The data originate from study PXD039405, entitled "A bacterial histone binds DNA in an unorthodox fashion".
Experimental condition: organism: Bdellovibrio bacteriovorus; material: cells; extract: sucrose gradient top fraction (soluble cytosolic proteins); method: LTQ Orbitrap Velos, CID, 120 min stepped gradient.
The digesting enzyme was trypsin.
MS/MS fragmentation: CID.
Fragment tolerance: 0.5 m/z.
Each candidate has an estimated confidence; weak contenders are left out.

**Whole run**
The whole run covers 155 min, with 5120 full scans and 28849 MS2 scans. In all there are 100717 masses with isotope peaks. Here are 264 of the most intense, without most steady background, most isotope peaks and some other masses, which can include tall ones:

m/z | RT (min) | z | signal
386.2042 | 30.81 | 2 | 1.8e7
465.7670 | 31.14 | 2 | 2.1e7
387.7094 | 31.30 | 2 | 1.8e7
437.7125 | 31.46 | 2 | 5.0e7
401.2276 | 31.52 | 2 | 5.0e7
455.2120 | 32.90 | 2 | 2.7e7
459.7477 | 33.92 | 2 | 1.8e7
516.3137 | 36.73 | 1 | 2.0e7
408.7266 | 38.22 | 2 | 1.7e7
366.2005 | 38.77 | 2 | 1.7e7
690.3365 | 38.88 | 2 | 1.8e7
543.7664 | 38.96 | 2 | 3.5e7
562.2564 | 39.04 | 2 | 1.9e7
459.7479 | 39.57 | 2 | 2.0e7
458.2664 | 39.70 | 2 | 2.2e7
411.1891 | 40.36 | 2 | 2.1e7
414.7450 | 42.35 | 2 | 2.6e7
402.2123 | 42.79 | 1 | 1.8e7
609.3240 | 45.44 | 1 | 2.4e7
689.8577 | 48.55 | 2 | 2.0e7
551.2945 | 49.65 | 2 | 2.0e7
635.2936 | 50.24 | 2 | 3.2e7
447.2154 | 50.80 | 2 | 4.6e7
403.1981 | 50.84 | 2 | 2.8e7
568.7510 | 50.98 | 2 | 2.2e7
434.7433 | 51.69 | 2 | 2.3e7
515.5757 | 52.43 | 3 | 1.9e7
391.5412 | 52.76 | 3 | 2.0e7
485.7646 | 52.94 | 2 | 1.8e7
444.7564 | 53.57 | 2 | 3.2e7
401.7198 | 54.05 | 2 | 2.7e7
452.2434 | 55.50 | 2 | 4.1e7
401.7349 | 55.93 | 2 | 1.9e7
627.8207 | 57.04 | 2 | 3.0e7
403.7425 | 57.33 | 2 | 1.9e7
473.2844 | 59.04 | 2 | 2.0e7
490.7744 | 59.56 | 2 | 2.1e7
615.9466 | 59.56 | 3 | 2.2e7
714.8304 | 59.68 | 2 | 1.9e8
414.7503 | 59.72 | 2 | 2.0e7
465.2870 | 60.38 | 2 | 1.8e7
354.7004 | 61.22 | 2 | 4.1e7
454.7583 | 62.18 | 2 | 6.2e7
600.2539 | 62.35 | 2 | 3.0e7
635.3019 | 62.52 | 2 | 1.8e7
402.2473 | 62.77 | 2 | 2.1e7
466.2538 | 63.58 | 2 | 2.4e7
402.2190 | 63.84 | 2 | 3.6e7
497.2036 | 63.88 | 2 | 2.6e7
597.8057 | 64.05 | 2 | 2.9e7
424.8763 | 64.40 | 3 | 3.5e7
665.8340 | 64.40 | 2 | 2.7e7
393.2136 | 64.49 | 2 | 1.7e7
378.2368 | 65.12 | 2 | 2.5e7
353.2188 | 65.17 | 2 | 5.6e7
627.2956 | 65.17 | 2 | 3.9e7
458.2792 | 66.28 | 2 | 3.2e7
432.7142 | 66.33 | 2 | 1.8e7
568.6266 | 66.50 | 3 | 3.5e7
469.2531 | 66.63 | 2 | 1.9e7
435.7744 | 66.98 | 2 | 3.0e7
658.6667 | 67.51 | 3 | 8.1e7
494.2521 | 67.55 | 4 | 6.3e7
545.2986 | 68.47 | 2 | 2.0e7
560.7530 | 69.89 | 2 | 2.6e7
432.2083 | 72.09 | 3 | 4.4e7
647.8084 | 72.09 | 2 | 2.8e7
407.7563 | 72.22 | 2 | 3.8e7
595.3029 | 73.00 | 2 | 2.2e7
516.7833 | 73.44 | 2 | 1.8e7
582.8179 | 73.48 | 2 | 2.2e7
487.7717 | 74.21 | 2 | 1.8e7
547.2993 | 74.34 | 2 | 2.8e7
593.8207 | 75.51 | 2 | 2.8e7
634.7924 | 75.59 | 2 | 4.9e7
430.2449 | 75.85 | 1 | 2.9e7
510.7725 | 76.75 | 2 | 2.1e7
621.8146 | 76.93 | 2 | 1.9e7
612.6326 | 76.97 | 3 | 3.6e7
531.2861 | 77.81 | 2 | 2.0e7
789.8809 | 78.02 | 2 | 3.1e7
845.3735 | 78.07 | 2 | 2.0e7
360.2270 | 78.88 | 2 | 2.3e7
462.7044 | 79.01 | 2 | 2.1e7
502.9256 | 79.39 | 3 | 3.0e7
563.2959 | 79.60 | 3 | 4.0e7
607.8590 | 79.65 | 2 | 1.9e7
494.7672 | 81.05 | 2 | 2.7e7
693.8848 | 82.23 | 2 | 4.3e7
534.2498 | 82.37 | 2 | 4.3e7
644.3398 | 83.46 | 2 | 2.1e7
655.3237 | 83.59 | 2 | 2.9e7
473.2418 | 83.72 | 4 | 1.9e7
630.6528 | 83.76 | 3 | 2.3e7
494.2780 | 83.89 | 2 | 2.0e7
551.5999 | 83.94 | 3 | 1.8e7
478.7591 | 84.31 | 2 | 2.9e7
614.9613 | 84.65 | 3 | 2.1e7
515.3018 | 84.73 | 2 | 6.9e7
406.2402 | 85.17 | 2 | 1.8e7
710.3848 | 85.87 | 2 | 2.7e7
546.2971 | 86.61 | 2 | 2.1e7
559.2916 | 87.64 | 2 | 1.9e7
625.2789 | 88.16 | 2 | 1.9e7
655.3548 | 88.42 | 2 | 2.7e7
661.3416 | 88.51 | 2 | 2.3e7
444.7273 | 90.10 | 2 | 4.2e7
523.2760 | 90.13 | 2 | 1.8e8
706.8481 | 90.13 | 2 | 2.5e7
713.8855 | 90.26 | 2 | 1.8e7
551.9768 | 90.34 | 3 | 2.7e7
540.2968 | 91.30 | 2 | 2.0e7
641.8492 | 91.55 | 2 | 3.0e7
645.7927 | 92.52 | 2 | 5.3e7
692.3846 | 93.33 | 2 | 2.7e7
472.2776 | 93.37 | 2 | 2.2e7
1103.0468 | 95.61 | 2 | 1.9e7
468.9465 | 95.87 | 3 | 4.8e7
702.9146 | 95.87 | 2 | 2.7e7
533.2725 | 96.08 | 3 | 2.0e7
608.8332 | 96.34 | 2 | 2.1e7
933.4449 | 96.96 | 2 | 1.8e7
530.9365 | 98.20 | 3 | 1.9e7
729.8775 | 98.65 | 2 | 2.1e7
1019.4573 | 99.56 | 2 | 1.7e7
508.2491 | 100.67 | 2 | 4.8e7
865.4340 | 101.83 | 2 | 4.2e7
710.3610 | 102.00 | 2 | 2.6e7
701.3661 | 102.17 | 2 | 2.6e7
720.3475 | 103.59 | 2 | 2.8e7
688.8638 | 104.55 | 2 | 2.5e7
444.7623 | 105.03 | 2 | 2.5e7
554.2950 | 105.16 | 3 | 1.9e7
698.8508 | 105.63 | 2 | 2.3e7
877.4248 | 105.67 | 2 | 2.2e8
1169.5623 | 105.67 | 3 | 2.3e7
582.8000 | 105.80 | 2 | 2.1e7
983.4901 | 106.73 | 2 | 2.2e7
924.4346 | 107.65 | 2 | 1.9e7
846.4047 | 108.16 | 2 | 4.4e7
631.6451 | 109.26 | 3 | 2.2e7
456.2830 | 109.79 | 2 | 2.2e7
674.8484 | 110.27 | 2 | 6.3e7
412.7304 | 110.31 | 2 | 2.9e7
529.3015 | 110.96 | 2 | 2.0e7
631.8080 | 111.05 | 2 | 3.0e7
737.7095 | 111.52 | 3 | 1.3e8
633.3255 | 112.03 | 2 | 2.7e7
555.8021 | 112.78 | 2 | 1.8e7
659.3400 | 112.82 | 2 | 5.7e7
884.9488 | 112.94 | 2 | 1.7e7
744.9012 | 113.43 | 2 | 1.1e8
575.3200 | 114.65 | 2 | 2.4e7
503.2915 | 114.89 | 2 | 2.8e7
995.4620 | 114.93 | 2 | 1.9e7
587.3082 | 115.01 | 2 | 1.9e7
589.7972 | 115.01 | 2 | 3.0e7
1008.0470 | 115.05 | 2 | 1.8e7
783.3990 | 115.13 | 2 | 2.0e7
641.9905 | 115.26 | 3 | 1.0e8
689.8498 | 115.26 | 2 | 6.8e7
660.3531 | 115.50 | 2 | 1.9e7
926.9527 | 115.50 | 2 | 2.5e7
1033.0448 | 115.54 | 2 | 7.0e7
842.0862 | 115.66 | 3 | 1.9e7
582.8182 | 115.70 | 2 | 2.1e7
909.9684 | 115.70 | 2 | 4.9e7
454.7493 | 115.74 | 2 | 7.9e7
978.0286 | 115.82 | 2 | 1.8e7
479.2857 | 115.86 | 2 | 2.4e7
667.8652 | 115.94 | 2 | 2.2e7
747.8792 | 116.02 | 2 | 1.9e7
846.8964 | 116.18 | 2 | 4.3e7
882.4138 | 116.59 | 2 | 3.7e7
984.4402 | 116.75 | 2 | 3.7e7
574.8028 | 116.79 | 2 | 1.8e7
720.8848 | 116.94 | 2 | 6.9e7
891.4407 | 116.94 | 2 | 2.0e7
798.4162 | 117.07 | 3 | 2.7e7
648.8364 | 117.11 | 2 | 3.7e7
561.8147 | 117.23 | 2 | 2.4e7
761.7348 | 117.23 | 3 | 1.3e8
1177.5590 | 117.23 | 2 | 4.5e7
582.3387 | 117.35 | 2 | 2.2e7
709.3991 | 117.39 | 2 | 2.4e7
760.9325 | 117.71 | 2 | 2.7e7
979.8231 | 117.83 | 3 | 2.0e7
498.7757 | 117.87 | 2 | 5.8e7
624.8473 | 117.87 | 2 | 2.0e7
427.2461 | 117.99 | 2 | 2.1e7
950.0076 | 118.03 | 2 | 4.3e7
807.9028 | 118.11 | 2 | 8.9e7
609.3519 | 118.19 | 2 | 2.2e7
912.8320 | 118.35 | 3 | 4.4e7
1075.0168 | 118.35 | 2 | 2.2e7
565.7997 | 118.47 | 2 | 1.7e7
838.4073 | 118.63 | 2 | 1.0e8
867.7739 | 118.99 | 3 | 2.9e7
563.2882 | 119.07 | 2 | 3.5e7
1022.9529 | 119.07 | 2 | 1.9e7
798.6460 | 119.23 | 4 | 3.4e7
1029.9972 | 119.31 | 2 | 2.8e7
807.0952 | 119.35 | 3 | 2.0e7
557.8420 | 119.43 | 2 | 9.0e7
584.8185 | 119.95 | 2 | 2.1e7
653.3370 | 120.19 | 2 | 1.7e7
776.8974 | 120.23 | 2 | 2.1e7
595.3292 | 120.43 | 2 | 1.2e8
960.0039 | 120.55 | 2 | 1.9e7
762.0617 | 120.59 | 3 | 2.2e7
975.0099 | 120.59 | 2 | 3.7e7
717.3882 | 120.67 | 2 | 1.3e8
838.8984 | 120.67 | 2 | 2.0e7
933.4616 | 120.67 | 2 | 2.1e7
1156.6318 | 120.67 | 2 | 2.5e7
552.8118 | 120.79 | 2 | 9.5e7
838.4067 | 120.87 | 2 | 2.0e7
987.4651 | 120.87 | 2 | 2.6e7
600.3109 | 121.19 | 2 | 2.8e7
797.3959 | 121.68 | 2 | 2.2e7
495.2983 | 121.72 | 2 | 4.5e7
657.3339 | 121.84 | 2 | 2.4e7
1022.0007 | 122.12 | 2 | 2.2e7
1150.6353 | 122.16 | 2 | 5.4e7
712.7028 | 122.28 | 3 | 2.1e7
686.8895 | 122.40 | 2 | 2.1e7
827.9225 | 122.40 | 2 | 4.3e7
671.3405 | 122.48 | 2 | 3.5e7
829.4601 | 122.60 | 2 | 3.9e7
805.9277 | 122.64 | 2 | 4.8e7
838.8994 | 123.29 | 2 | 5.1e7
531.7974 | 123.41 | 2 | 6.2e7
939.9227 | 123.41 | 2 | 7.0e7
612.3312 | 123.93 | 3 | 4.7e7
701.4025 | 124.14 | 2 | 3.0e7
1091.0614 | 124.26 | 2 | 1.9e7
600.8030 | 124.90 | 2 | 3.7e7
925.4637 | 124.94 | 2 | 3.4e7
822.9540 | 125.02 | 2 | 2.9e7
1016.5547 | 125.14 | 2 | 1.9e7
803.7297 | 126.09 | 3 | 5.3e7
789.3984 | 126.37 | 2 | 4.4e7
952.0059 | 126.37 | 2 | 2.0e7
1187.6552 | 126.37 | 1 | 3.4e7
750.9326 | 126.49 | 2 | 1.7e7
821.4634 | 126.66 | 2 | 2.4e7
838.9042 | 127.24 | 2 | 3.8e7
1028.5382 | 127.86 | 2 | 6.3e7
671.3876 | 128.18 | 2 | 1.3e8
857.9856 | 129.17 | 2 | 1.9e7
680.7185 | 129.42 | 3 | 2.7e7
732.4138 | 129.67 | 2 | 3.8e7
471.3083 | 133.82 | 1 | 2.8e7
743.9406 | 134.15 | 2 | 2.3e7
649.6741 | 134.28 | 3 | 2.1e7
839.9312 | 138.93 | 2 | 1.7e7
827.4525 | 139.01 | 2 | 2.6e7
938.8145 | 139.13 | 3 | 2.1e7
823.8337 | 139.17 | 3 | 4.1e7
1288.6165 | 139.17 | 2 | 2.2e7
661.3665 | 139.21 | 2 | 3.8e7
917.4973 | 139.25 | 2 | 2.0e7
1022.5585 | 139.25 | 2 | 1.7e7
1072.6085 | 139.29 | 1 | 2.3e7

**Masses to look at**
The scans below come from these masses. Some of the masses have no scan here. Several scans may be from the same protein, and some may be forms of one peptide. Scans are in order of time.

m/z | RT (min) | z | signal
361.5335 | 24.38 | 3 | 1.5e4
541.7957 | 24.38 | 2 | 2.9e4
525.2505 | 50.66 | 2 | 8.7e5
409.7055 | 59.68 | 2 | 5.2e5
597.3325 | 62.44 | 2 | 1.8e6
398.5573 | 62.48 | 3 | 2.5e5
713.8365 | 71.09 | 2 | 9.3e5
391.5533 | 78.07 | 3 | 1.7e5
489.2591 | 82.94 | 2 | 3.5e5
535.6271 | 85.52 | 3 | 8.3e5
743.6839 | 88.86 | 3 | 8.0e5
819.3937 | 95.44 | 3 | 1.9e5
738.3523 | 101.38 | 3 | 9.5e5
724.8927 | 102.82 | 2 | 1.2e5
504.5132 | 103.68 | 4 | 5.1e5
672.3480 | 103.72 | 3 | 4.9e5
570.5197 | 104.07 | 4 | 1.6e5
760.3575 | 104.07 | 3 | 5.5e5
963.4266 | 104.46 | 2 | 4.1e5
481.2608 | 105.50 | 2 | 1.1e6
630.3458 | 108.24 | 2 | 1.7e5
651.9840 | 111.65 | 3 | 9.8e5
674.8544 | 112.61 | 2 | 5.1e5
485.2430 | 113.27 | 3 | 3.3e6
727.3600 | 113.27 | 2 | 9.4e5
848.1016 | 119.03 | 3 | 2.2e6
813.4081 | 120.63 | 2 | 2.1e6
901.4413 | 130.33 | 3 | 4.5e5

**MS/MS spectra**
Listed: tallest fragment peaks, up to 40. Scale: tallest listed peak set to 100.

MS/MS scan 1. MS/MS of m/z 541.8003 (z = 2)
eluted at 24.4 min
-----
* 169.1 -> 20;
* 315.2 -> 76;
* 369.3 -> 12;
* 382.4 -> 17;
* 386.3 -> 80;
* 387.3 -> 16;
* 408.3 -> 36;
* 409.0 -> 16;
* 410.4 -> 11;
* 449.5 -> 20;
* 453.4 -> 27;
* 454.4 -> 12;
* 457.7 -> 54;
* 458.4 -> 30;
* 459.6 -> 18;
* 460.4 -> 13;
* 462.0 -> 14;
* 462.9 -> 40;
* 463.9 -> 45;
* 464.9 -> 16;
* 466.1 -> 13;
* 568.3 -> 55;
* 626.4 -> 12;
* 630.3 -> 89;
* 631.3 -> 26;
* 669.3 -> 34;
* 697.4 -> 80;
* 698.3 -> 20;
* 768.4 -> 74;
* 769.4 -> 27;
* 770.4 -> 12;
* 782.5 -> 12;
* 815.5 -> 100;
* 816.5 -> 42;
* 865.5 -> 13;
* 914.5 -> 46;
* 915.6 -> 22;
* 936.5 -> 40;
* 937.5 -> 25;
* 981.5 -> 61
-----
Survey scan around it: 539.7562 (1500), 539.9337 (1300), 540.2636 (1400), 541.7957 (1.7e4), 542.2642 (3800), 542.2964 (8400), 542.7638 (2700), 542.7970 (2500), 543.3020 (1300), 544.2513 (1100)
Plausible peptides:
#1 APVK[Carbamidomethyl]DEAPAK | 90%
Peak identities: 169.1: b2 | 315.2: y3 | 369.3: y4-NH3 | 386.3: y4 | 387.3: y4 isotope | 408.3: y7^2+ | 453.4: b4 | 457.7: y8^2+ | 568.3: b5 | 630.3: y6 | 631.3: y6 isotope | 697.4: b6 | 698.3: b6 isotope | 768.4: b7 | 769.4: b7 isotope | 815.5: y7 | 816.5: y7 isotope | 865.5: b8 | 914.5: y8 | 915.6: y8 isotope | 936.5: b9 | 937.5: b9 isotope

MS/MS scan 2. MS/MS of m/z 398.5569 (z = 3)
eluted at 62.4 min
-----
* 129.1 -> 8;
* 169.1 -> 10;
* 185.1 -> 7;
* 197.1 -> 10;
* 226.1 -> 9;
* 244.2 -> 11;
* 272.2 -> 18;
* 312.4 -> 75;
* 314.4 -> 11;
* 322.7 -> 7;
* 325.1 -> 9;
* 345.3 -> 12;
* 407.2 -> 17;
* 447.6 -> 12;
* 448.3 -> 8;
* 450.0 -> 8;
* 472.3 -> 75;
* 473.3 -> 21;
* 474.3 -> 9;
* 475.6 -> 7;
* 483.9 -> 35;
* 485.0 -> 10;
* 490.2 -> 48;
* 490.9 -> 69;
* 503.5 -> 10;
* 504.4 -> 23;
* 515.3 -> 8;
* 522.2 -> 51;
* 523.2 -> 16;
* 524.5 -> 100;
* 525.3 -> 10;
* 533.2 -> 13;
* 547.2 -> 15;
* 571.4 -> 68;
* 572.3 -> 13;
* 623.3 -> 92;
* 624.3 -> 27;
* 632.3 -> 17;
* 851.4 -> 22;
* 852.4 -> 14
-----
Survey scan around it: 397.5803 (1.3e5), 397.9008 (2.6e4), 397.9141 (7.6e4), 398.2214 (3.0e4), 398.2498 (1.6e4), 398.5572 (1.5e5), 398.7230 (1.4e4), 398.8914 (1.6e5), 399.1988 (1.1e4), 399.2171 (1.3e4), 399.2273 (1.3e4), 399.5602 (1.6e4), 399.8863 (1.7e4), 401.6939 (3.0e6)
Plausible peptides:
#1 KPVFVTDYPK | 99%
Peak identities: 129.1: y1-H2O | 226.1: b2 | 244.2: y2 | 312.4: y5^2+ | 325.1: b3 | 407.2: y3 | 472.3: b4 | 473.3: b4 isotope | 515.3: b9-H2O^2+ | 522.2: y4 | 523.2: y4 isotope | 524.5: b9^2+ | 533.2: y9^2+ | 571.4: b5 | 572.3: b5 isotope | 623.3: y5 | 624.3: y5 isotope | 851.4: y7-H2O | 852.4: y7-H2O isotope

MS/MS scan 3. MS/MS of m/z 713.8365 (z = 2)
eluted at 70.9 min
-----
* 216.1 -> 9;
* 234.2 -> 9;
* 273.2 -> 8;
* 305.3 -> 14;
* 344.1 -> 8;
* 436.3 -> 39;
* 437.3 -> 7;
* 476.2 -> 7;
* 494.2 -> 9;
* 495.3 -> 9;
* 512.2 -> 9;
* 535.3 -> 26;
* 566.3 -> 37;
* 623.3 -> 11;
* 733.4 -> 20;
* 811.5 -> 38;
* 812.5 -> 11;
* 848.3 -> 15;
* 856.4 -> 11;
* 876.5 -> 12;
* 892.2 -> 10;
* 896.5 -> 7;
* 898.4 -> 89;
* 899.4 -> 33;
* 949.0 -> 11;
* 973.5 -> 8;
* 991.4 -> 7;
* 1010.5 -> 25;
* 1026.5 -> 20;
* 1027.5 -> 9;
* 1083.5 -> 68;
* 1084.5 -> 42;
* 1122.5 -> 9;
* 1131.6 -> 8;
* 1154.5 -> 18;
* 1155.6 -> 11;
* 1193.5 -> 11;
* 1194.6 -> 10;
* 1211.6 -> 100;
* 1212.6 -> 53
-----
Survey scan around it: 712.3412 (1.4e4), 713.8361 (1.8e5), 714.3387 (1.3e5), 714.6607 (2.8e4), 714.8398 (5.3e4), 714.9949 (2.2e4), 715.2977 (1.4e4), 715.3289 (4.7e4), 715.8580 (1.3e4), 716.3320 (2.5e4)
Plausible peptides:
#1 SQGAGQSFEVMASK | 99%
Peak identities: 216.1: b2 | 234.2: y2 | 273.2: b3 | 305.3: y3 | 344.1: b4 | 436.3: y4 | 437.3: y4 isotope | 512.2: b6-NH3 | 535.3: y5 | 811.5: y7 | 812.5: y7 isotope | 898.4: y8 | 899.4: y8 isotope | 973.5: b10-H2O | 991.4: b10 | 1026.5: y9 | 1027.5: y9 isotope | 1083.5: y10 | 1084.5: y10 isotope | 1122.5: b11 | 1154.5: y11 | 1155.6: y11 isotope | 1193.5: b12 | 1211.6: y12 | 1212.6: y12 isotope

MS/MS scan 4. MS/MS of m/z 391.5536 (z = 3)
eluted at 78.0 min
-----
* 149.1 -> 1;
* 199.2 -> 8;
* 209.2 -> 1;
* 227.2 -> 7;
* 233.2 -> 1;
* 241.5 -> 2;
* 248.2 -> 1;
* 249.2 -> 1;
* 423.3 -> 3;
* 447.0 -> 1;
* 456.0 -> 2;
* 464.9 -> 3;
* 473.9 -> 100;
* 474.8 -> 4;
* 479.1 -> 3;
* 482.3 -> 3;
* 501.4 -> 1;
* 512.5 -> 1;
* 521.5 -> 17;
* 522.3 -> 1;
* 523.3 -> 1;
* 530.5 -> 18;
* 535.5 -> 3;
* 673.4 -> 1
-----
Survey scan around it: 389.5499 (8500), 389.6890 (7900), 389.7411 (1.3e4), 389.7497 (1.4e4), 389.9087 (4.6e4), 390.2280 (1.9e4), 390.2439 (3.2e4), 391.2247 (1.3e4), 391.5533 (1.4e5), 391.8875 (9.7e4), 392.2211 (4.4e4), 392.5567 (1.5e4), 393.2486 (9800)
Plausible peptides:
#1 ILTSFELGHR | 90%
Peak identities: 199.2: a2 | 227.2: b2 | 423.3: y7^2+ | 464.9: y8-H2O^2+ | 473.9: y8^2+ | 482.3: y4 | 521.5: y9-H2O^2+ | 530.5: y9^2+

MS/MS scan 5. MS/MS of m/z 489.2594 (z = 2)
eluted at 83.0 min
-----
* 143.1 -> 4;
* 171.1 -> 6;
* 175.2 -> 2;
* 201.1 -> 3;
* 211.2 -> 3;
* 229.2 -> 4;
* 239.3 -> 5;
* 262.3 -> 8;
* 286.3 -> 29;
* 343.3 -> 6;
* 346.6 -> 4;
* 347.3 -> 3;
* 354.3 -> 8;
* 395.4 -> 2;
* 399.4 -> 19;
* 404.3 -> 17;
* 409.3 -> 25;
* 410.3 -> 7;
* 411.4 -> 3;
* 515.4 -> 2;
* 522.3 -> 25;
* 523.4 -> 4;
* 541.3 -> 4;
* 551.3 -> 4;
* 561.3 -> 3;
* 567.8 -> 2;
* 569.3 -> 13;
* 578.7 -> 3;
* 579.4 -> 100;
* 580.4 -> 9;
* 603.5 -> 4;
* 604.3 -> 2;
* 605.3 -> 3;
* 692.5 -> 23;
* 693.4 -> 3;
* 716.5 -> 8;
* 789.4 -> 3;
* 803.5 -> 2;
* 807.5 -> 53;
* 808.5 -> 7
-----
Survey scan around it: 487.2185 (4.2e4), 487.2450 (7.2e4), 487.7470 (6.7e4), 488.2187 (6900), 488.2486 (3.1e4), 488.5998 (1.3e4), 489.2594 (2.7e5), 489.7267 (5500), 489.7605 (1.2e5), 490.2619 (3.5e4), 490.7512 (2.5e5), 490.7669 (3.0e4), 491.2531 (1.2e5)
Plausible peptides:
#1 GIDLGLM[Oxidation]SR | 99%
Peak identities: 143.1: a2 | 171.1: b2 | 175.2: y1 | 262.3: y2 | 286.3: b3 | 399.4: b4 | 404.3: y7^2+ | 409.3: y3 | 410.3: y3 isotope | 522.3: y4 | 523.4: y4 isotope | 551.3: b6-H2O | 561.3: y5-H2O | 569.3: b6 | 579.4: y5 | 580.4: y5 isotope | 692.5: y6 | 693.4: y6 isotope | 716.5: b7 | 789.4: y7-H2O | 803.5: b8 | 807.5: y7 | 808.5: y7 isotope

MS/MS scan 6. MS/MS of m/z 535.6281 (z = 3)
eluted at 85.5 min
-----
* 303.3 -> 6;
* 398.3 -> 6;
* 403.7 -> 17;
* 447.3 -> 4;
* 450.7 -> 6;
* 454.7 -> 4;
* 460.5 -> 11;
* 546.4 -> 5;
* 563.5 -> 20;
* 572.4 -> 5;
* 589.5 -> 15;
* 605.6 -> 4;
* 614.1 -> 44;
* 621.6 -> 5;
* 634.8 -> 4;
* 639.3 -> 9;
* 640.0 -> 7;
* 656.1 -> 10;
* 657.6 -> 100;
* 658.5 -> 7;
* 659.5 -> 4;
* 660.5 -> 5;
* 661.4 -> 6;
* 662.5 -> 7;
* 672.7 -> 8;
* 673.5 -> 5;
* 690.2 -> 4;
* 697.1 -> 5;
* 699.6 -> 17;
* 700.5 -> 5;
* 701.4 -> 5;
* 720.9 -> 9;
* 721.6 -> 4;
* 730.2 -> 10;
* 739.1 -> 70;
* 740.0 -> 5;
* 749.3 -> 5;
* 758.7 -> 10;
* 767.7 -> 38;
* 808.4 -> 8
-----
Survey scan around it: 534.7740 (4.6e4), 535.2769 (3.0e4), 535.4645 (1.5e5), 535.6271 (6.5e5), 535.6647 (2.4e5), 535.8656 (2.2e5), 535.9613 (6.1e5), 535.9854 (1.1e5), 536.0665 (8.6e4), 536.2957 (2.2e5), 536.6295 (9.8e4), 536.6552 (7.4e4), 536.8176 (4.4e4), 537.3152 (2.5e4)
Plausible peptides:
#1 AGYSTVVLIEGPDKR | 99%
Peak identities: 303.3: y2 | 563.5: y10^2+ | 572.4: y5 | 614.1: y11^2+ | 657.6: y12^2+ | 701.4: y6 | 739.1: y13^2+ | 767.7: y14^2+

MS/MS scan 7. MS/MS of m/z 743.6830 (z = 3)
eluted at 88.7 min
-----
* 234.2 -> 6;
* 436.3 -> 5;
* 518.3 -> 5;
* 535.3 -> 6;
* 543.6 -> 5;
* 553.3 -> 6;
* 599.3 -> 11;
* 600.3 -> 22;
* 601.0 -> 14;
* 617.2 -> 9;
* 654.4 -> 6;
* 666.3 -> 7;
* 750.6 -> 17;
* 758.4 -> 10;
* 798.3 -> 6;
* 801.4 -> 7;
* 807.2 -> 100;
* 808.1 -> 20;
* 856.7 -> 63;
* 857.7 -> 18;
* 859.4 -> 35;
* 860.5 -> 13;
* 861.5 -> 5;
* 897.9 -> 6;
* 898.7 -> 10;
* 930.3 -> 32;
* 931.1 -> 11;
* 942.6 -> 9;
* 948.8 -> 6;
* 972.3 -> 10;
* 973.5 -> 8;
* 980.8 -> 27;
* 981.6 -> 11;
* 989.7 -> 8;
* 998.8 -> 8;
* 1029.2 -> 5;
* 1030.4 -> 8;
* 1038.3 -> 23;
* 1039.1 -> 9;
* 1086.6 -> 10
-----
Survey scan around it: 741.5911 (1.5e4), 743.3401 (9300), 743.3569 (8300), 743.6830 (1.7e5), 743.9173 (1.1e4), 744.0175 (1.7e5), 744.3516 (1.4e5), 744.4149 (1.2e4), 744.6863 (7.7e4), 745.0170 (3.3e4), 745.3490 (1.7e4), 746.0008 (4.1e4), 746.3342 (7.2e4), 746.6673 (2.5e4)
Plausible peptides:
#1 GPDTM[Oxidation]VIAGGDLNITHEEESK | 99%
Peak identities: 234.2: y2 | 518.3: b5 | 599.3: b6-H2O | 600.3: y10^2+ | 617.2: b6 | 750.6: y14^2+ | 758.4: y6 | 801.4: b8 | 807.2: y15^2+ | 856.7: y16^2+ | 859.4: y7 | 860.5: y7 isotope | 930.3: y17^2+ | 980.8: y18^2+ | 989.7: b19-H2O^2+ | 998.8: b19^2+ | 1029.2: y19-H2O^2+ | 1030.4: b11 | 1038.3: y19^2+ | 1086.6: y9

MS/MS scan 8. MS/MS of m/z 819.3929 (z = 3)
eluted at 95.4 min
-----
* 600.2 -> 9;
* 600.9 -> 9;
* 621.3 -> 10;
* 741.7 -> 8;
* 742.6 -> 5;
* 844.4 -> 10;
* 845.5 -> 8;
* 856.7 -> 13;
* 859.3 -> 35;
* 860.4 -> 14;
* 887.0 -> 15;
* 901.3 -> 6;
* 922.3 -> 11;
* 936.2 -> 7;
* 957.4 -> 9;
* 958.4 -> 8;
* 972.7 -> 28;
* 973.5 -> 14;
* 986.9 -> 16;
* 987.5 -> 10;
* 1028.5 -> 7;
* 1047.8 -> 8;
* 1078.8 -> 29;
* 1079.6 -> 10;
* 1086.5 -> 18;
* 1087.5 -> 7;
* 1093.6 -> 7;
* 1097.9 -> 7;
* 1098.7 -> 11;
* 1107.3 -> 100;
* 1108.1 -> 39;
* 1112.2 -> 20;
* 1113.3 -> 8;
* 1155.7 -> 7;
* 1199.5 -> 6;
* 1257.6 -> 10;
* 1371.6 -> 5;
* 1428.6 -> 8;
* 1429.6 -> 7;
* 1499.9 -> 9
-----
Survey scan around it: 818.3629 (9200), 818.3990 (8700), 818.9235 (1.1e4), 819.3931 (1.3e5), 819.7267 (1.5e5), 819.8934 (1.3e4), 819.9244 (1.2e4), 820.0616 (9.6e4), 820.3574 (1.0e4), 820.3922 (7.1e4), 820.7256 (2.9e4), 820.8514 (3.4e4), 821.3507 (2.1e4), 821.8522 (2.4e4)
Compared with scan 7, the neutral mass is about 227.13 Da heavier. The peaks in common include scan 7's y7, y9 and y16^2+. Moved by the same mass, divided by the ion's charge: that scan's b6 to 844.4 (b8 here), b8 to 1028.5 (b10 here), b11 to 1257.6 (b13 here), b19^2+ to 1112.2 (b21^2+ here).
Plausible peptides:
#1 DKGPDTMVIAGGDLNITHEEESK | 99%
Peak identities: 621.3: y5 | 844.4: b8 | 856.7: y16^2+ | 859.3: y7 | 860.4: y7 isotope | 922.3: y17^2+ | 957.4: b9 | 972.7: y18^2+ | 1028.5: b10 | 1047.8: b20^2+ | 1078.8: y20^2+ | 1086.5: y9 | 1087.5: y9 isotope | 1107.3: y21^2+ | 1112.2: b21^2+ | 1155.7: b22^2+ | 1199.5: y10 | 1257.6: b13 | 1371.6: y12 | 1428.6: y13 | 1429.6: y13 isotope | 1499.9: y14

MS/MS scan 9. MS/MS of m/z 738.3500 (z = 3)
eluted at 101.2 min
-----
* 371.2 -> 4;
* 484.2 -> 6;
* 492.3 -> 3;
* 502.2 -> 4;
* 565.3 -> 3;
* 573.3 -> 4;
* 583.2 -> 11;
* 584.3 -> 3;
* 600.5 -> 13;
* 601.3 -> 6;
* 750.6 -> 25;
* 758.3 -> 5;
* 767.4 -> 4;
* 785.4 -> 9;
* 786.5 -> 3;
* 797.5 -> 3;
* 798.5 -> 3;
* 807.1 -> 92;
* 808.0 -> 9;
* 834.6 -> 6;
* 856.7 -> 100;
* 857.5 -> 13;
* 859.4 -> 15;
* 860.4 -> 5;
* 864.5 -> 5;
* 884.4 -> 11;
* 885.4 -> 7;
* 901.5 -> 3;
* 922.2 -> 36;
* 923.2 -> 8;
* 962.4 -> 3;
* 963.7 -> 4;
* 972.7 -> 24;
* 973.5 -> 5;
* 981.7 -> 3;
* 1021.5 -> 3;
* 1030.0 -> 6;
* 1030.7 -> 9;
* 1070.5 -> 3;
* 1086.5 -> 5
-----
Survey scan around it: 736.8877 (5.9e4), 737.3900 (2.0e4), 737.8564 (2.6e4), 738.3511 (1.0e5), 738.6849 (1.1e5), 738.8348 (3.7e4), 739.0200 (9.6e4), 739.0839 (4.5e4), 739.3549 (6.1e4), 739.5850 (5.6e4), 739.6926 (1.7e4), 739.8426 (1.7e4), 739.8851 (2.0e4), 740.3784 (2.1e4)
Against scan 7, the neutral mass is about 16.00 Da lighter. The peaks in common include scan 7's y6, y7, y9, y10^2+, y14^2+, y15^2+ and y16^2+. Shifted by that mass, divided by the ion's charge: scan 7's b5 to 502.2, b8 to 785.4, y17^2+ to 922.2, y18^2+ to 972.7, y19^2+ to 1030.0.
Plausible peptides:
#1 GPDTMVIAGGDLNITHEEESK | 99%
Peak identities: 371.2: b4 | 484.2: b5-H2O | 492.3: y4 | 502.2: b5 | 573.3: a6 | 600.5: y10^2+ | 750.6: y14^2+ | 758.3: y6 | 767.4: b8-H2O | 785.4: b8 | 786.5: b8 isotope | 807.1: y15^2+ | 856.7: y16^2+ | 859.4: y7 | 860.4: y7 isotope | 922.2: y17^2+ | 972.7: y18^2+ | 1030.0: y19^2+ | 1086.5: y9

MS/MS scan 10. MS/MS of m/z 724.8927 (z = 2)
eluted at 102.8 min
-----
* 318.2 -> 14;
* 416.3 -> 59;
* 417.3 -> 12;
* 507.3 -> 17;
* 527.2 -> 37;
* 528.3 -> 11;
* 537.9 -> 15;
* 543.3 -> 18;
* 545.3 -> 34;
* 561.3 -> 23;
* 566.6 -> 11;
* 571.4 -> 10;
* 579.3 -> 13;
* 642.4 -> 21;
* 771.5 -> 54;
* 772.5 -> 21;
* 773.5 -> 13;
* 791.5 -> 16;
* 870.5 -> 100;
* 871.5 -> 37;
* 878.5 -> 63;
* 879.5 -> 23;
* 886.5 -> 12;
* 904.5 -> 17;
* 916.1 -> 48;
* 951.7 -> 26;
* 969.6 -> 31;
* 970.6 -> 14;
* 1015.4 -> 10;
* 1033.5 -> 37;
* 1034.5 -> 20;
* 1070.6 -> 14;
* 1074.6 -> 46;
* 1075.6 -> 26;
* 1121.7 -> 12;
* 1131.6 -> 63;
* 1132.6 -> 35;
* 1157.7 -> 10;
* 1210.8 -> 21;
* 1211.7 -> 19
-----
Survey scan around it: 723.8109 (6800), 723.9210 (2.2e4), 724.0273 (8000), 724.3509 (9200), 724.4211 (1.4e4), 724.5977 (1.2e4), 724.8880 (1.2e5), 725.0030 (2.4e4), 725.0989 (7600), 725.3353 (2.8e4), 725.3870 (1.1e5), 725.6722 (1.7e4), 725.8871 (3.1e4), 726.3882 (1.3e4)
Plausible peptides:
#1 AGYSTVVLIEGPDK | 90%
Peak identities: 416.3: y4 | 417.3: y4 isotope | 545.3: y5 | 561.3: b6-H2O | 579.3: b6 | 771.5: y7 | 772.5: y7 isotope | 791.5: b8 | 870.5: y8 | 871.5: y8 isotope | 886.5: b9-H2O | 904.5: b9 | 969.6: y9 | 970.6: y9 isotope | 1033.5: b10 | 1034.5: b10 isotope | 1070.6: y10 | 1157.7: y11

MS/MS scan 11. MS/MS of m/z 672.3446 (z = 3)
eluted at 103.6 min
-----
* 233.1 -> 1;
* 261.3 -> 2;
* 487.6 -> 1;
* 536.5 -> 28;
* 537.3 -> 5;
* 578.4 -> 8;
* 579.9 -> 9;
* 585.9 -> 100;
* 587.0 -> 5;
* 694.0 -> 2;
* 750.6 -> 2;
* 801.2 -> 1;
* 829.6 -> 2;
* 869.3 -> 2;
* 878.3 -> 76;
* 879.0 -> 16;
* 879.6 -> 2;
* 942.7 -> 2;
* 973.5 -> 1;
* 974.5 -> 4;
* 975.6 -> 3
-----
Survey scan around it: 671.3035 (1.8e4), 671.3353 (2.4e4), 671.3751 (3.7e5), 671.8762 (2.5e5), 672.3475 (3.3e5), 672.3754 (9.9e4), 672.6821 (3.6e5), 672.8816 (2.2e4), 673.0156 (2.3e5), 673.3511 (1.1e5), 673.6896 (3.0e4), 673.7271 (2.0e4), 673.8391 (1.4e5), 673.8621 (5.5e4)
Plausible peptides:
#1 MEPGTIDVIRYDEVHLK | 99%
Peak identities: 585.9: y15^3+ | 829.6: y14^2+ | 878.3: y15^2+

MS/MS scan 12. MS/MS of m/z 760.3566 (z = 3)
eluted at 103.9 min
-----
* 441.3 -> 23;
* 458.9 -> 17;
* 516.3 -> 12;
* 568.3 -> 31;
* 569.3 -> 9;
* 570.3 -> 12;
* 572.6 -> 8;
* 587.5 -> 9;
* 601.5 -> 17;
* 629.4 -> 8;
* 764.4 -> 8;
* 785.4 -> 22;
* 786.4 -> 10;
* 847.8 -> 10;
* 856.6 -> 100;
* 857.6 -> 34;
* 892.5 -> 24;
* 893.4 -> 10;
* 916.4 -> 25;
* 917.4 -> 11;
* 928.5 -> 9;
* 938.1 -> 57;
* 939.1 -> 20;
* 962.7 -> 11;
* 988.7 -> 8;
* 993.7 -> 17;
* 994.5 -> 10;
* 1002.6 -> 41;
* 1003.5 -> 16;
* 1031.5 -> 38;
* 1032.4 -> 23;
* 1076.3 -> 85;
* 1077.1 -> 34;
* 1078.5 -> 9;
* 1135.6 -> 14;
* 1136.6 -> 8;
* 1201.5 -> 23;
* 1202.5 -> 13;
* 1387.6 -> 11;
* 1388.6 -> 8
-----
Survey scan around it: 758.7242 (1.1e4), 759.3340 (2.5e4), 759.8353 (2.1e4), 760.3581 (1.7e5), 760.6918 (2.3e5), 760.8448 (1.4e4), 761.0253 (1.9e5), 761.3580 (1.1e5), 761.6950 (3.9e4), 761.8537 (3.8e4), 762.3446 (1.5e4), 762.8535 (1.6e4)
Plausible peptides:
#1 KFEYPVQWGIDMQSEHER | 99%
Peak identities: 441.3: y3 | 458.9: y7^2+ | 516.3: y8^2+ | 568.3: b4 or b9^2+ | 570.3: y4 | 572.6: y9^2+ | 601.5: y10^2+ | 764.4: b6 | 785.4: y6 | 786.4: y6 isotope | 856.6: y14^2+ | 892.5: b7 | 893.4: b7 isotope | 916.4: y7 | 917.4: y7 isotope | 938.1: y15^2+ | 988.7: b16^2+ | 1002.6: y16^2+ | 1031.5: y8 | 1032.4: y8 isotope | 1076.3: y17^2+ | 1078.5: b8 | 1135.6: b9 | 1136.6: b9 isotope | 1201.5: y10 | 1202.5: y10 isotope | 1387.6: y11 | 1388.6: y11 isotope

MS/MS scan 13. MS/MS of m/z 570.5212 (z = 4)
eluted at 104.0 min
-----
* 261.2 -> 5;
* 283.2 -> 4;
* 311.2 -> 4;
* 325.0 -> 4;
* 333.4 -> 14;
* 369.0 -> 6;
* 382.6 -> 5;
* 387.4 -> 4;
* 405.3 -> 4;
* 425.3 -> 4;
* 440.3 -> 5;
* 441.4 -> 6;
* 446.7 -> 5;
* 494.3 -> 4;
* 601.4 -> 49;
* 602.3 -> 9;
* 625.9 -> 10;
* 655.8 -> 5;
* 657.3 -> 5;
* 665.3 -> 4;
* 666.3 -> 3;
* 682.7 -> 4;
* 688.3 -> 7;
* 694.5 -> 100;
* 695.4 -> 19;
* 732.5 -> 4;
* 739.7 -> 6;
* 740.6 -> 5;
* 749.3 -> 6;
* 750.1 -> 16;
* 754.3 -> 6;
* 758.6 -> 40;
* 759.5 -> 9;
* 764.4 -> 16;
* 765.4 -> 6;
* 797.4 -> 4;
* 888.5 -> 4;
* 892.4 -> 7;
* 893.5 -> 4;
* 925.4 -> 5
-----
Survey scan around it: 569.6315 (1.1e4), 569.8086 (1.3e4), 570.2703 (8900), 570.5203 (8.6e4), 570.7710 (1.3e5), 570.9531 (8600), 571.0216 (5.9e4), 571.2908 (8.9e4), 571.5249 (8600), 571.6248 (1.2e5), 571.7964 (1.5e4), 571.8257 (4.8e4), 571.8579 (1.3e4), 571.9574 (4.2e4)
Same neutral mass as scan 12, at another charge and at about the same time. Shared peaks include scan 12's b6, b7, y3 and y10^2+.
Plausible peptides:
#1 KFEYPVQWGIDMQSEHER | 90%
Peak identities: 333.4: b5^2+ | 405.3: b3 | 441.4: y3 | 601.4: y10^2+ | 625.9: y15^3+ | 657.3: y5 | 665.3: b5 | 694.5: y11^2+ | 758.6: y12^2+ | 764.4: b6 | 765.4: b6 isotope | 892.4: b7 | 893.5: b7 isotope

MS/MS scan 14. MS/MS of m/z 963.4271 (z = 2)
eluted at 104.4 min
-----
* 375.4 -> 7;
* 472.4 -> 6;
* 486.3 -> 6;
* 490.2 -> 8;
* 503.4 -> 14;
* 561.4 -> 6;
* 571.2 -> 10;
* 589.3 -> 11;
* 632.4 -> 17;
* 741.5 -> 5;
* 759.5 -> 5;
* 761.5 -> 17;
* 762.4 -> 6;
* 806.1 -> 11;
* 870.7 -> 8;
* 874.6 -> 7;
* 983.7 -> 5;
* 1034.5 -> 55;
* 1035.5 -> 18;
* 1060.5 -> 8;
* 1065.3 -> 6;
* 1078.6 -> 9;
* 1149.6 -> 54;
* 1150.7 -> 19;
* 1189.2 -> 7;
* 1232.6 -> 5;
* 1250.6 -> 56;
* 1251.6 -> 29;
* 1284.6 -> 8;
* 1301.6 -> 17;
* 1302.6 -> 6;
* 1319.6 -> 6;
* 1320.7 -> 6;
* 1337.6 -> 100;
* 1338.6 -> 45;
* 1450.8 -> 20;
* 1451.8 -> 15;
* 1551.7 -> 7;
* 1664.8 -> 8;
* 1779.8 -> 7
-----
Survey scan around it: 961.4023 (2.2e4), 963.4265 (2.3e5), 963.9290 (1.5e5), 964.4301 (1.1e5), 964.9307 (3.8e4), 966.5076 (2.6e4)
Plausible peptides:
#1 VSEC[Carbamidomethyl]LSTDWSEEQLDK | 99%
Peak identities: 375.4: y3 | 486.3: y4-NH3 | 503.4: y4 | 561.4: a5 | 571.2: b5-H2O | 589.3: b5 | 632.4: y5 | 759.5: b7-H2O | 761.5: y6 | 762.4: y6 isotope | 806.1: y13^2+ | 870.7: y14^2+ | 874.6: b8-H2O | 1034.5: y8 | 1035.5: y8 isotope | 1060.5: b9-H2O | 1078.6: b9 | 1149.6: y9 | 1150.7: y9 isotope | 1232.6: y10-H2O | 1250.6: y10 | 1251.6: y10 isotope | 1319.6: y11-H2O | 1320.7: y11-NH3 | 1337.6: y11 | 1338.6: y11 isotope | 1450.8: y12 | 1451.8: y12 isotope | 1551.7: b13 | 1664.8: b14 | 1779.8: b15

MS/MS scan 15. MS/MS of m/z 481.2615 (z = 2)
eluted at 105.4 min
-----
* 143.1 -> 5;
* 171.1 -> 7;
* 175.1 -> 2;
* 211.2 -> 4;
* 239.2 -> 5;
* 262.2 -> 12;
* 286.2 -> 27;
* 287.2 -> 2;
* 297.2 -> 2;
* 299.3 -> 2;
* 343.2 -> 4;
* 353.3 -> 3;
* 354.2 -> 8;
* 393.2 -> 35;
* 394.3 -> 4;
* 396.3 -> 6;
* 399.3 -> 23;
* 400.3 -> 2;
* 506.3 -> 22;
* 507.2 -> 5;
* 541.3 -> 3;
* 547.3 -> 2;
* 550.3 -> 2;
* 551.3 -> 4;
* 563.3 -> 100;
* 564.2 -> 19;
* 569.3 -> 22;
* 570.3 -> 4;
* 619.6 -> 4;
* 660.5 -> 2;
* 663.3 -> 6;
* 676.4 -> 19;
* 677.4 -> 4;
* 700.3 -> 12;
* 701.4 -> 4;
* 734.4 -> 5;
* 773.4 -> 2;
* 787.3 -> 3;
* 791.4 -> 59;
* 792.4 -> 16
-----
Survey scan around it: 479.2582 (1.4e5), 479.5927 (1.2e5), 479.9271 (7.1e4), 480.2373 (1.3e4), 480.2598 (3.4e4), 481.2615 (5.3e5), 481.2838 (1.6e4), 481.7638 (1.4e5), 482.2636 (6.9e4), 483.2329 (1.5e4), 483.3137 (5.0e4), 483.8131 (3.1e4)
Compared with scan 5, the neutral mass is about 16.00 Da lighter. Recurring here: that scan's b2, b3, b4, b6, y1 and y2. Moved by the same mass: scan 5's b7 to 700.3, b8 to 787.3, y3 to 393.2, y4 to 506.3, y5 to 563.3.
Plausible peptides:
#1 GIDLGLMSR | 99%
Peak identities: 143.1: a2 | 171.1: b2 | 175.1: y1 | 262.2: y2 | 286.2: b3 | 393.2: y3 | 394.3: y3 isotope | 396.3: y7^2+ | 399.3: b4 | 400.3: b4 isotope | 506.3: y4 | 507.2: y4 isotope | 551.3: b6-H2O | 563.3: y5 | 564.2: y5 isotope | 569.3: b6 | 570.3: b6 isotope | 676.4: y6 | 677.4: y6 isotope | 700.3: b7 | 701.4: b7 isotope | 773.4: y7-H2O | 787.3: b8 | 791.4: y7 | 792.4: y7 isotope

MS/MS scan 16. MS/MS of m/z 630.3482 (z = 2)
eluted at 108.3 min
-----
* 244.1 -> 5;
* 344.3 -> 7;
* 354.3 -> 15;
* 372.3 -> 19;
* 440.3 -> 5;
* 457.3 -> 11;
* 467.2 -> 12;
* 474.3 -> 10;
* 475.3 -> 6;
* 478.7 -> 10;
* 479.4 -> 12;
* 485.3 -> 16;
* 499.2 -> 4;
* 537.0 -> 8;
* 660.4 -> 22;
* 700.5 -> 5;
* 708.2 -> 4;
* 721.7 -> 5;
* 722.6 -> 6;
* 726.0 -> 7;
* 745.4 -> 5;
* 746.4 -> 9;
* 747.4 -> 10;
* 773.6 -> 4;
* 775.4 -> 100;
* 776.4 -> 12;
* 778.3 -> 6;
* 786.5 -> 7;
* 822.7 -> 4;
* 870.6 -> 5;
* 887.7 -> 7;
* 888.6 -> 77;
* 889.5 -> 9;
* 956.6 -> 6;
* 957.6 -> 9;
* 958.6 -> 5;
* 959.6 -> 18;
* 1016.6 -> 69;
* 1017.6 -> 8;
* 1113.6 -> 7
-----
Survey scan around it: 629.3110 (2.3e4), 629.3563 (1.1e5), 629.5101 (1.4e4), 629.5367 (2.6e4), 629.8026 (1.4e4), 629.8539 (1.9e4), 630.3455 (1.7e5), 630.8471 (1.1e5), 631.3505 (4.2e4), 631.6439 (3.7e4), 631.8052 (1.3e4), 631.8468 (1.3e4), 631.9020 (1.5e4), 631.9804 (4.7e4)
Plausible peptides:
#1 SGVGAIDADTLLK | 99%
Peak identities: 244.1: b3 | 344.3: a5 | 354.3: b5-H2O | 372.3: b5 | 457.3: y4-NH3 or a6 | 467.2: b6-H2O | 474.3: y4 | 485.3: b6 | 660.4: y6 | 775.4: y7 | 776.4: y7 isotope | 786.5: b9 | 870.6: y8-H2O | 888.6: y8 | 889.5: y8 isotope | 959.6: y9 | 1016.6: y10 | 1017.6: y10 isotope | 1113.6: b12

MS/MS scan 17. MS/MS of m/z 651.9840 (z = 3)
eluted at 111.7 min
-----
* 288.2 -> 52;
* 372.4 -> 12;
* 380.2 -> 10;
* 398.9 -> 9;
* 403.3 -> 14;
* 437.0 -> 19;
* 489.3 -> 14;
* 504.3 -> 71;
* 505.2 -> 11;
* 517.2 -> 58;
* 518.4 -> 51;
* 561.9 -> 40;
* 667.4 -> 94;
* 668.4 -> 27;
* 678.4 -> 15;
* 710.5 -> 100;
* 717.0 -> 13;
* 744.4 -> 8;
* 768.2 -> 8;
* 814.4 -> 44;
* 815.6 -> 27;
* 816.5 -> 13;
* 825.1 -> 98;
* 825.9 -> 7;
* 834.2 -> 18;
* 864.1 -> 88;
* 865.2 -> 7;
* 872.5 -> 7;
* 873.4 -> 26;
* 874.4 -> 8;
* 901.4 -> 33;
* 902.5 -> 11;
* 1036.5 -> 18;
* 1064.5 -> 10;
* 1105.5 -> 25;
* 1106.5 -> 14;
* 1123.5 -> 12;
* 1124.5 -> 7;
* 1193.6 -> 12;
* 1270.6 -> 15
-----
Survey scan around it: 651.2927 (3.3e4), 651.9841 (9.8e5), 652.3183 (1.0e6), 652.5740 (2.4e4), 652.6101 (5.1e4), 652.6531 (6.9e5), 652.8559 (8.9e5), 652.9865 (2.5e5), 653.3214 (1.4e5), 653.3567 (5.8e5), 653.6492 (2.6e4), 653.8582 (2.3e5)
Plausible peptides:
#1 QVGLHPEEYSFYTDLR | 99%
Peak identities: 288.2: y2 | 372.4: b7-H2O^2+ | 380.2: b4-H2O | 403.3: y3 | 437.0: b8-H2O^2+ | 504.3: y4 | 505.2: y4 isotope | 517.2: b5-H2O | 561.9: b10-H2O^2+ | 667.4: y5 | 668.4: y5 isotope | 710.5: y11^2+ | 717.0: b12-H2O^2+ | 744.4: b7-NH3 | 814.4: y6 | 815.6: y6 isotope | 825.1: b14-H2O^2+ | 834.2: b14^2+ | 864.1: y14^2+ | 872.5: b8-H2O | 873.4: b8-NH3 | 874.4: b8-NH3 isotope | 901.4: y7 | 902.5: y7 isotope | 1036.5: b9-NH3 | 1064.5: y8 | 1123.5: b10-NH3 | 1124.5: b10-NH3 isotope | 1193.6: y9 | 1270.6: b11-NH3

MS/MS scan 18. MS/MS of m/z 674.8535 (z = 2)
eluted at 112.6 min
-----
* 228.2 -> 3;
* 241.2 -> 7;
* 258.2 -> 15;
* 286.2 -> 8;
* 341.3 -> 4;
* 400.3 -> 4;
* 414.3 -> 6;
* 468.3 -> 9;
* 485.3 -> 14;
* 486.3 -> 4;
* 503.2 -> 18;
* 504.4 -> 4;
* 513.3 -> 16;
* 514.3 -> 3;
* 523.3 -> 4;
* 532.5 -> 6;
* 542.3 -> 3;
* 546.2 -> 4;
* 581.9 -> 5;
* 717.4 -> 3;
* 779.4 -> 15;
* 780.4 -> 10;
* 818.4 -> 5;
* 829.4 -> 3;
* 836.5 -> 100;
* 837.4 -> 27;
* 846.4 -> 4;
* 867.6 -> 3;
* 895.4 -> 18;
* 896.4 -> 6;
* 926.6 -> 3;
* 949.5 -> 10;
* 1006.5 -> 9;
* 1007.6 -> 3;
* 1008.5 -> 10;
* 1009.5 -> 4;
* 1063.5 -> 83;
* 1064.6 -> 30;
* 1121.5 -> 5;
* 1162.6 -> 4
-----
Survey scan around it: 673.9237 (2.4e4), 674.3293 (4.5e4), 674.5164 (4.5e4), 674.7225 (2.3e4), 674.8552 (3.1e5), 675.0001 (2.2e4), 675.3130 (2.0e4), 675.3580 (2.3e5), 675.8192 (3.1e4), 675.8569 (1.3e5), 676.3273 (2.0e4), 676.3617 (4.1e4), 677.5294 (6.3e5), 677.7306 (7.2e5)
Plausible peptides:
#1 WVGGIGFESQIR | 99%
Peak identities: 258.2: a2 | 286.2: b2 | 400.3: b4 | 485.3: a5 or y4-H2O | 503.2: y4 | 504.4: y4 isotope | 513.3: b5 | 514.3: b5 isotope | 523.3: y10-H2O^2+ | 532.5: y10^2+ | 542.3: a6 | 581.9: y11^2+ | 717.4: b7 | 779.4: y6 | 780.4: y6 isotope | 829.4: b8-NH3 | 836.5: y7 | 837.4: y7 isotope | 846.4: b8 | 949.5: y8 | 1006.5: y9 | 1007.6: y9 isotope | 1063.5: y10 | 1064.6: y10 isotope | 1162.6: y11

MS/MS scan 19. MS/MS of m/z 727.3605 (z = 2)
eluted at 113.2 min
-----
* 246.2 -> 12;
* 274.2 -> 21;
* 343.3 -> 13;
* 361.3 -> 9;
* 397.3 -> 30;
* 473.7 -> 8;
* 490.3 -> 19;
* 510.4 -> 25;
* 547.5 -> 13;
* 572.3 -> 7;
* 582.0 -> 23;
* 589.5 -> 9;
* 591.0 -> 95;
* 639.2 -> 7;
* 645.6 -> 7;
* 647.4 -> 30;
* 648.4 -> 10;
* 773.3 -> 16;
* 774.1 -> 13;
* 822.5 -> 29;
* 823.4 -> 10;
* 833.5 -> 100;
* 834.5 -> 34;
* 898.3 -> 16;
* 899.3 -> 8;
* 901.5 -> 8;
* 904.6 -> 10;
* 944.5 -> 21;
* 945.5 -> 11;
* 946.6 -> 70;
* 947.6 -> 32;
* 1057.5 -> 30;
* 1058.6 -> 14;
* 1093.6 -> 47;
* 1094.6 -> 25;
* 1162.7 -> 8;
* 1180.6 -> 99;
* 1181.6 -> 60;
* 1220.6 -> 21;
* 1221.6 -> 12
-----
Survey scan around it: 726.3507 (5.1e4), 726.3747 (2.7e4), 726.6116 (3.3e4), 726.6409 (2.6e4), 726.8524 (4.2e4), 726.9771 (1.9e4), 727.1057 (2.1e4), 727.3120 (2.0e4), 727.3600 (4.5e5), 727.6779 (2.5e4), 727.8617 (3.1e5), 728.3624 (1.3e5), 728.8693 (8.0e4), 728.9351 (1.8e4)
Plausible peptides:
#1 SWSFLDAHIYSK | 99%
Peak identities: 246.2: a2 | 274.2: b2 | 343.3: b3-H2O | 361.3: b3 | 397.3: y3 | 473.7: y8^2+ | 490.3: b4-H2O | 510.4: y4 | 547.5: y9^2+ | 582.0: y10-H2O^2+ | 591.0: y10^2+ | 645.6: b11-H2O^2+ | 647.4: y5 | 648.4: y5 isotope | 833.5: y7 | 834.5: y7 isotope | 944.5: b8 | 945.5: b8 isotope | 946.6: y8 | 947.6: y8 isotope | 1057.5: b9 | 1058.6: b9 isotope | 1093.6: y9 | 1094.6: y9 isotope | 1162.7: y10-H2O | 1180.6: y10 | 1181.6: y10 isotope | 1220.6: b10 | 1221.6: b10 isotope

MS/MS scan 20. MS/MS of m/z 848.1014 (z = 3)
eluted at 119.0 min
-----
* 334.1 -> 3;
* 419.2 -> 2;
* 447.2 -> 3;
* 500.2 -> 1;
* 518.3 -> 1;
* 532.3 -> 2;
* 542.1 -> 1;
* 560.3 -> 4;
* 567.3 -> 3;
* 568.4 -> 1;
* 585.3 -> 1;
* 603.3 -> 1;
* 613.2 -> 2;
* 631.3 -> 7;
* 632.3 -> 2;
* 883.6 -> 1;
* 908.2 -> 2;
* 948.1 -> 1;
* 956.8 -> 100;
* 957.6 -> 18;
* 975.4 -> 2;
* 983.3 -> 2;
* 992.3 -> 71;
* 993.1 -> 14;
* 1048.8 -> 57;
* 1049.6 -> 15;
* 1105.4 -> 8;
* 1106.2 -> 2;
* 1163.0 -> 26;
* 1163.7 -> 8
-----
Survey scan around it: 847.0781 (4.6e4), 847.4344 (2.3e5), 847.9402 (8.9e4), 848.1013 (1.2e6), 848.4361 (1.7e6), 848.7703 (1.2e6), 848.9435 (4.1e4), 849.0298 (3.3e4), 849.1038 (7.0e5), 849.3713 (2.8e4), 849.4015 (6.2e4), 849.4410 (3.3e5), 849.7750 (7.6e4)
Plausible peptides:
#1 AM[Oxidation]DLLAPGIGEIIGGSQREDNLEK | 90%
Peak identities: 334.1: b3 | 447.2: b4 | 532.3: a5 | 560.3: b5 | 631.3: b6 | 632.3: b6 isotope | 908.2: y17^2+ | 956.8: y18^2+ | 992.3: y19^2+ | 1048.8: y20^2+ | 1105.4: y21^2+ | 1163.0: y22^2+

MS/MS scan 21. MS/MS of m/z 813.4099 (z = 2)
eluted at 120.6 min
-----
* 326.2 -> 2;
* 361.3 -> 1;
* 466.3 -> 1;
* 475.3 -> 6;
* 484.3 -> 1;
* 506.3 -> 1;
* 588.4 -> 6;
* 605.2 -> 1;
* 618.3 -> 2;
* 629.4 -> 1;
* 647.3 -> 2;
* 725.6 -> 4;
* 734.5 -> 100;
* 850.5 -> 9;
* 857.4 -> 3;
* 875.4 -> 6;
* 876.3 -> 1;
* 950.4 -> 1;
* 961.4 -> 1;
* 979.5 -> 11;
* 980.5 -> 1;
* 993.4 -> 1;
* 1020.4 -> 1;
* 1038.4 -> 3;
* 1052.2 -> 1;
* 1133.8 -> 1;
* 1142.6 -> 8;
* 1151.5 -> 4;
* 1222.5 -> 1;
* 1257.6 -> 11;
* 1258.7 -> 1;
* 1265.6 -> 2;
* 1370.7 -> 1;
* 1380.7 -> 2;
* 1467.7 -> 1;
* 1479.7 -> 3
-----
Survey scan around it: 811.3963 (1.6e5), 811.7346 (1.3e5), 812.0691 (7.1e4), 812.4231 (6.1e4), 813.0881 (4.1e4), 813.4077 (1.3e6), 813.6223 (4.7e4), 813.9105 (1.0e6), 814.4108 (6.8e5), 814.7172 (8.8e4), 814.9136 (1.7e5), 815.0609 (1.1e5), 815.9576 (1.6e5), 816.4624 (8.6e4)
Plausible peptides:
#1 ASPIDYEVYLNDVK | 99%
Peak identities: 466.3: b5-H2O | 475.3: y4 | 484.3: b5 | 588.4: y5 | 647.3: b6 | 734.5: y12^2+ | 850.5: y7 | 857.4: b8-H2O | 875.4: b8 | 876.3: b8 isotope | 979.5: y8 | 980.5: y8 isotope | 1038.4: b9 | 1142.6: y9 | 1151.5: b10 | 1257.6: y10 | 1258.7: y10 isotope | 1265.6: b11 | 1479.7: b13

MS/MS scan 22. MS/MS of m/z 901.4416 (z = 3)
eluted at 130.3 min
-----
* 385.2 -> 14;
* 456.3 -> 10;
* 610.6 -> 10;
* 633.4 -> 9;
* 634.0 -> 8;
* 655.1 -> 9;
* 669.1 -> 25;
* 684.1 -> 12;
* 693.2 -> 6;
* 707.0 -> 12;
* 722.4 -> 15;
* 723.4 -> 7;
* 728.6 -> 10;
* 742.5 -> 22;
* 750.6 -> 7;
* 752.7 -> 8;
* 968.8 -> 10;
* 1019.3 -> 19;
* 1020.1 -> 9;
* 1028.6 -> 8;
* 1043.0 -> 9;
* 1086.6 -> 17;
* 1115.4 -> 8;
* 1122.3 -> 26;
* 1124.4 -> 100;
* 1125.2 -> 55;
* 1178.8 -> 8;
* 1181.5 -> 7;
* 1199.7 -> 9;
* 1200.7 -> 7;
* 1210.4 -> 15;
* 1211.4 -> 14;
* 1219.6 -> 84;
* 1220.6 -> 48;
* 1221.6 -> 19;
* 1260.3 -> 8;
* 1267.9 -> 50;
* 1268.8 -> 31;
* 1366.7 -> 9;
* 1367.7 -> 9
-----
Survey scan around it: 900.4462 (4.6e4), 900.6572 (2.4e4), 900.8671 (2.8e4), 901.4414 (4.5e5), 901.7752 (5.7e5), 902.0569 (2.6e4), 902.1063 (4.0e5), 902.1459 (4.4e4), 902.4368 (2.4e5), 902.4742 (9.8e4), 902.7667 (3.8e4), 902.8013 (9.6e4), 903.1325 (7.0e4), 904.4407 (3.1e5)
Plausible peptides:
#1 APN[Deamidated]GDPITFLTAHFPSQANPTYWR | 80%
Peak identities: 456.3: b5 | 610.6: y10^2+ | 669.1: b13^2+ | 684.1: y11^2+ | 722.4: y5 | 723.4: y5 isotope | 742.5: b14^2+ | 752.7: y12^2+ | 968.8: y16^2+ | 1019.3: y17^2+ | 1115.4: y19-H2O^2+ | 1124.4: y19^2+ | 1199.7: b12 | 1200.7: b12 isotope | 1210.4: y21^2+ | 1219.6: y10 | 1220.6: y10 isotope | 1267.9: y22^2+ | 1366.7: y11 | 1367.7: y11 isotope

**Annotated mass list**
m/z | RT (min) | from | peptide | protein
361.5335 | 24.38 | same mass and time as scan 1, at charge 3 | APVK[Carbamidomethyl]DEAPAK | Endonuclease/exonuclease/phosphatase domain-containing protein (Q6MKM8)
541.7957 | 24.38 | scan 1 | APVK[Carbamidomethyl]DEAPAK | Endonuclease/exonuclease/phosphatase domain-containing protein (Q6MKM8)
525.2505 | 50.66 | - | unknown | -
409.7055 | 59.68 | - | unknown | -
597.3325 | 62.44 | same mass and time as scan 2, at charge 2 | KPVFVTDYPK | asnS
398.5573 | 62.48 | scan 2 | KPVFVTDYPK | asnS
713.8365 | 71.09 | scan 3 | SQGAGQSFEVMASK | asnS
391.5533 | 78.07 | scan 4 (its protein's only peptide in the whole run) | ILTSFELGHR | Putative haloacid dehalogenase-like hydrolase (Q6MKU2) (rests on one peptide)
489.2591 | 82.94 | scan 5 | GIDLGLM[Oxidation]SR | Endonuclease/exonuclease/phosphatase domain-containing protein (Q6MKM8)
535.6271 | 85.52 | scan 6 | AGYSTVVLIEGPDKR | Endonuclease/exonuclease/phosphatase domain-containing protein (Q6MKM8)
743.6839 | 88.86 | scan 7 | GPDTM[Oxidation]VIAGGDLNITHEEESK | Endonuclease/exonuclease/phosphatase domain-containing protein (Q6MKM8)
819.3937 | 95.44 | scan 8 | DKGPDTMVIAGGDLNITHEEESK | Endonuclease/exonuclease/phosphatase domain-containing protein (Q6MKM8)
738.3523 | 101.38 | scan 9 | GPDTMVIAGGDLNITHEEESK | Endonuclease/exonuclease/phosphatase domain-containing protein (Q6MKM8)
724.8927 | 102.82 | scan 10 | AGYSTVVLIEGPDK | Endonuclease/exonuclease/phosphatase domain-containing protein (Q6MKM8)
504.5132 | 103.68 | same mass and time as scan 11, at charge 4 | MEPGTIDVIRYDEVHLK | Endonuclease/exonuclease/phosphatase domain-containing protein (Q6MKM8)
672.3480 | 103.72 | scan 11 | MEPGTIDVIRYDEVHLK | Endonuclease/exonuclease/phosphatase domain-containing protein (Q6MKM8)
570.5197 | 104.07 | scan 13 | KFEYPVQWGIDMQSEHER | asnS
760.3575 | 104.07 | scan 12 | KFEYPVQWGIDMQSEHER | asnS
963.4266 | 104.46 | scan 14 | VSEC[Carbamidomethyl]LSTDWSEEQLDK | Endonuclease/exonuclease/phosphatase domain-containing protein (Q6MKM8)
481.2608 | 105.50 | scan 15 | GIDLGLMSR | Endonuclease/exonuclease/phosphatase domain-containing protein (Q6MKM8)
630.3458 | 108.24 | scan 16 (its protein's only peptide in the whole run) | SGVGAIDADTLLK | Uncharacterized protein (Q6MI78) (rests on one peptide)
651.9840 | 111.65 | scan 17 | QVGLHPEEYSFYTDLR | asnS
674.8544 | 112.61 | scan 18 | WVGGIGFESQIR | yhfA
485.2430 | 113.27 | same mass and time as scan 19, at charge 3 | SWSFLDAHIYSK | Endonuclease/exonuclease/phosphatase domain-containing protein (Q6MKM8)
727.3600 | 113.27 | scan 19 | SWSFLDAHIYSK | Endonuclease/exonuclease/phosphatase domain-containing protein (Q6MKM8)
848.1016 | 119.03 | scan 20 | AM[Oxidation]DLLAPGIGEIIGGSQREDNLEK | asnS
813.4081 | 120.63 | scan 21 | ASPIDYEVYLNDVK | yhfA
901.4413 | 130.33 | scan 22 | APN[Deamidated]GDPITFLTAHFPSQANPTYWR (uncertain) | Endonuclease/exonuclease/phosphatase domain-containing protein (Q6MKM8), if the peptide is right

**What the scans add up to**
- Scans 1, 5, 6, 7, 8, 9, 10, 11, 14, 15 and 19: 9 peptides of Endonuclease/exonuclease/phosphatase domain-containing protein (Bd2360, Q6MKM8). These scans cover residues 91-106, 148-171, 245-267, 299-310, 322-338 and 372-381 of its 395 residues. Scan 22 may belong here too.
- Scans 2, 3, 12, 13, 17 and 20: 5 peptides of Asparagine--tRNA ligase (asnS, Q6MP15). These scans cover residues 133-146, 374-391, 400-409, 427-450 and 457-472 of its 514 residues.
- Scans 18 and 21: 2 peptides of Osmotically inducible protein C (yhfA, Q6ML55). These scans cover residues 10-21 and 126-139 of its 152 residues.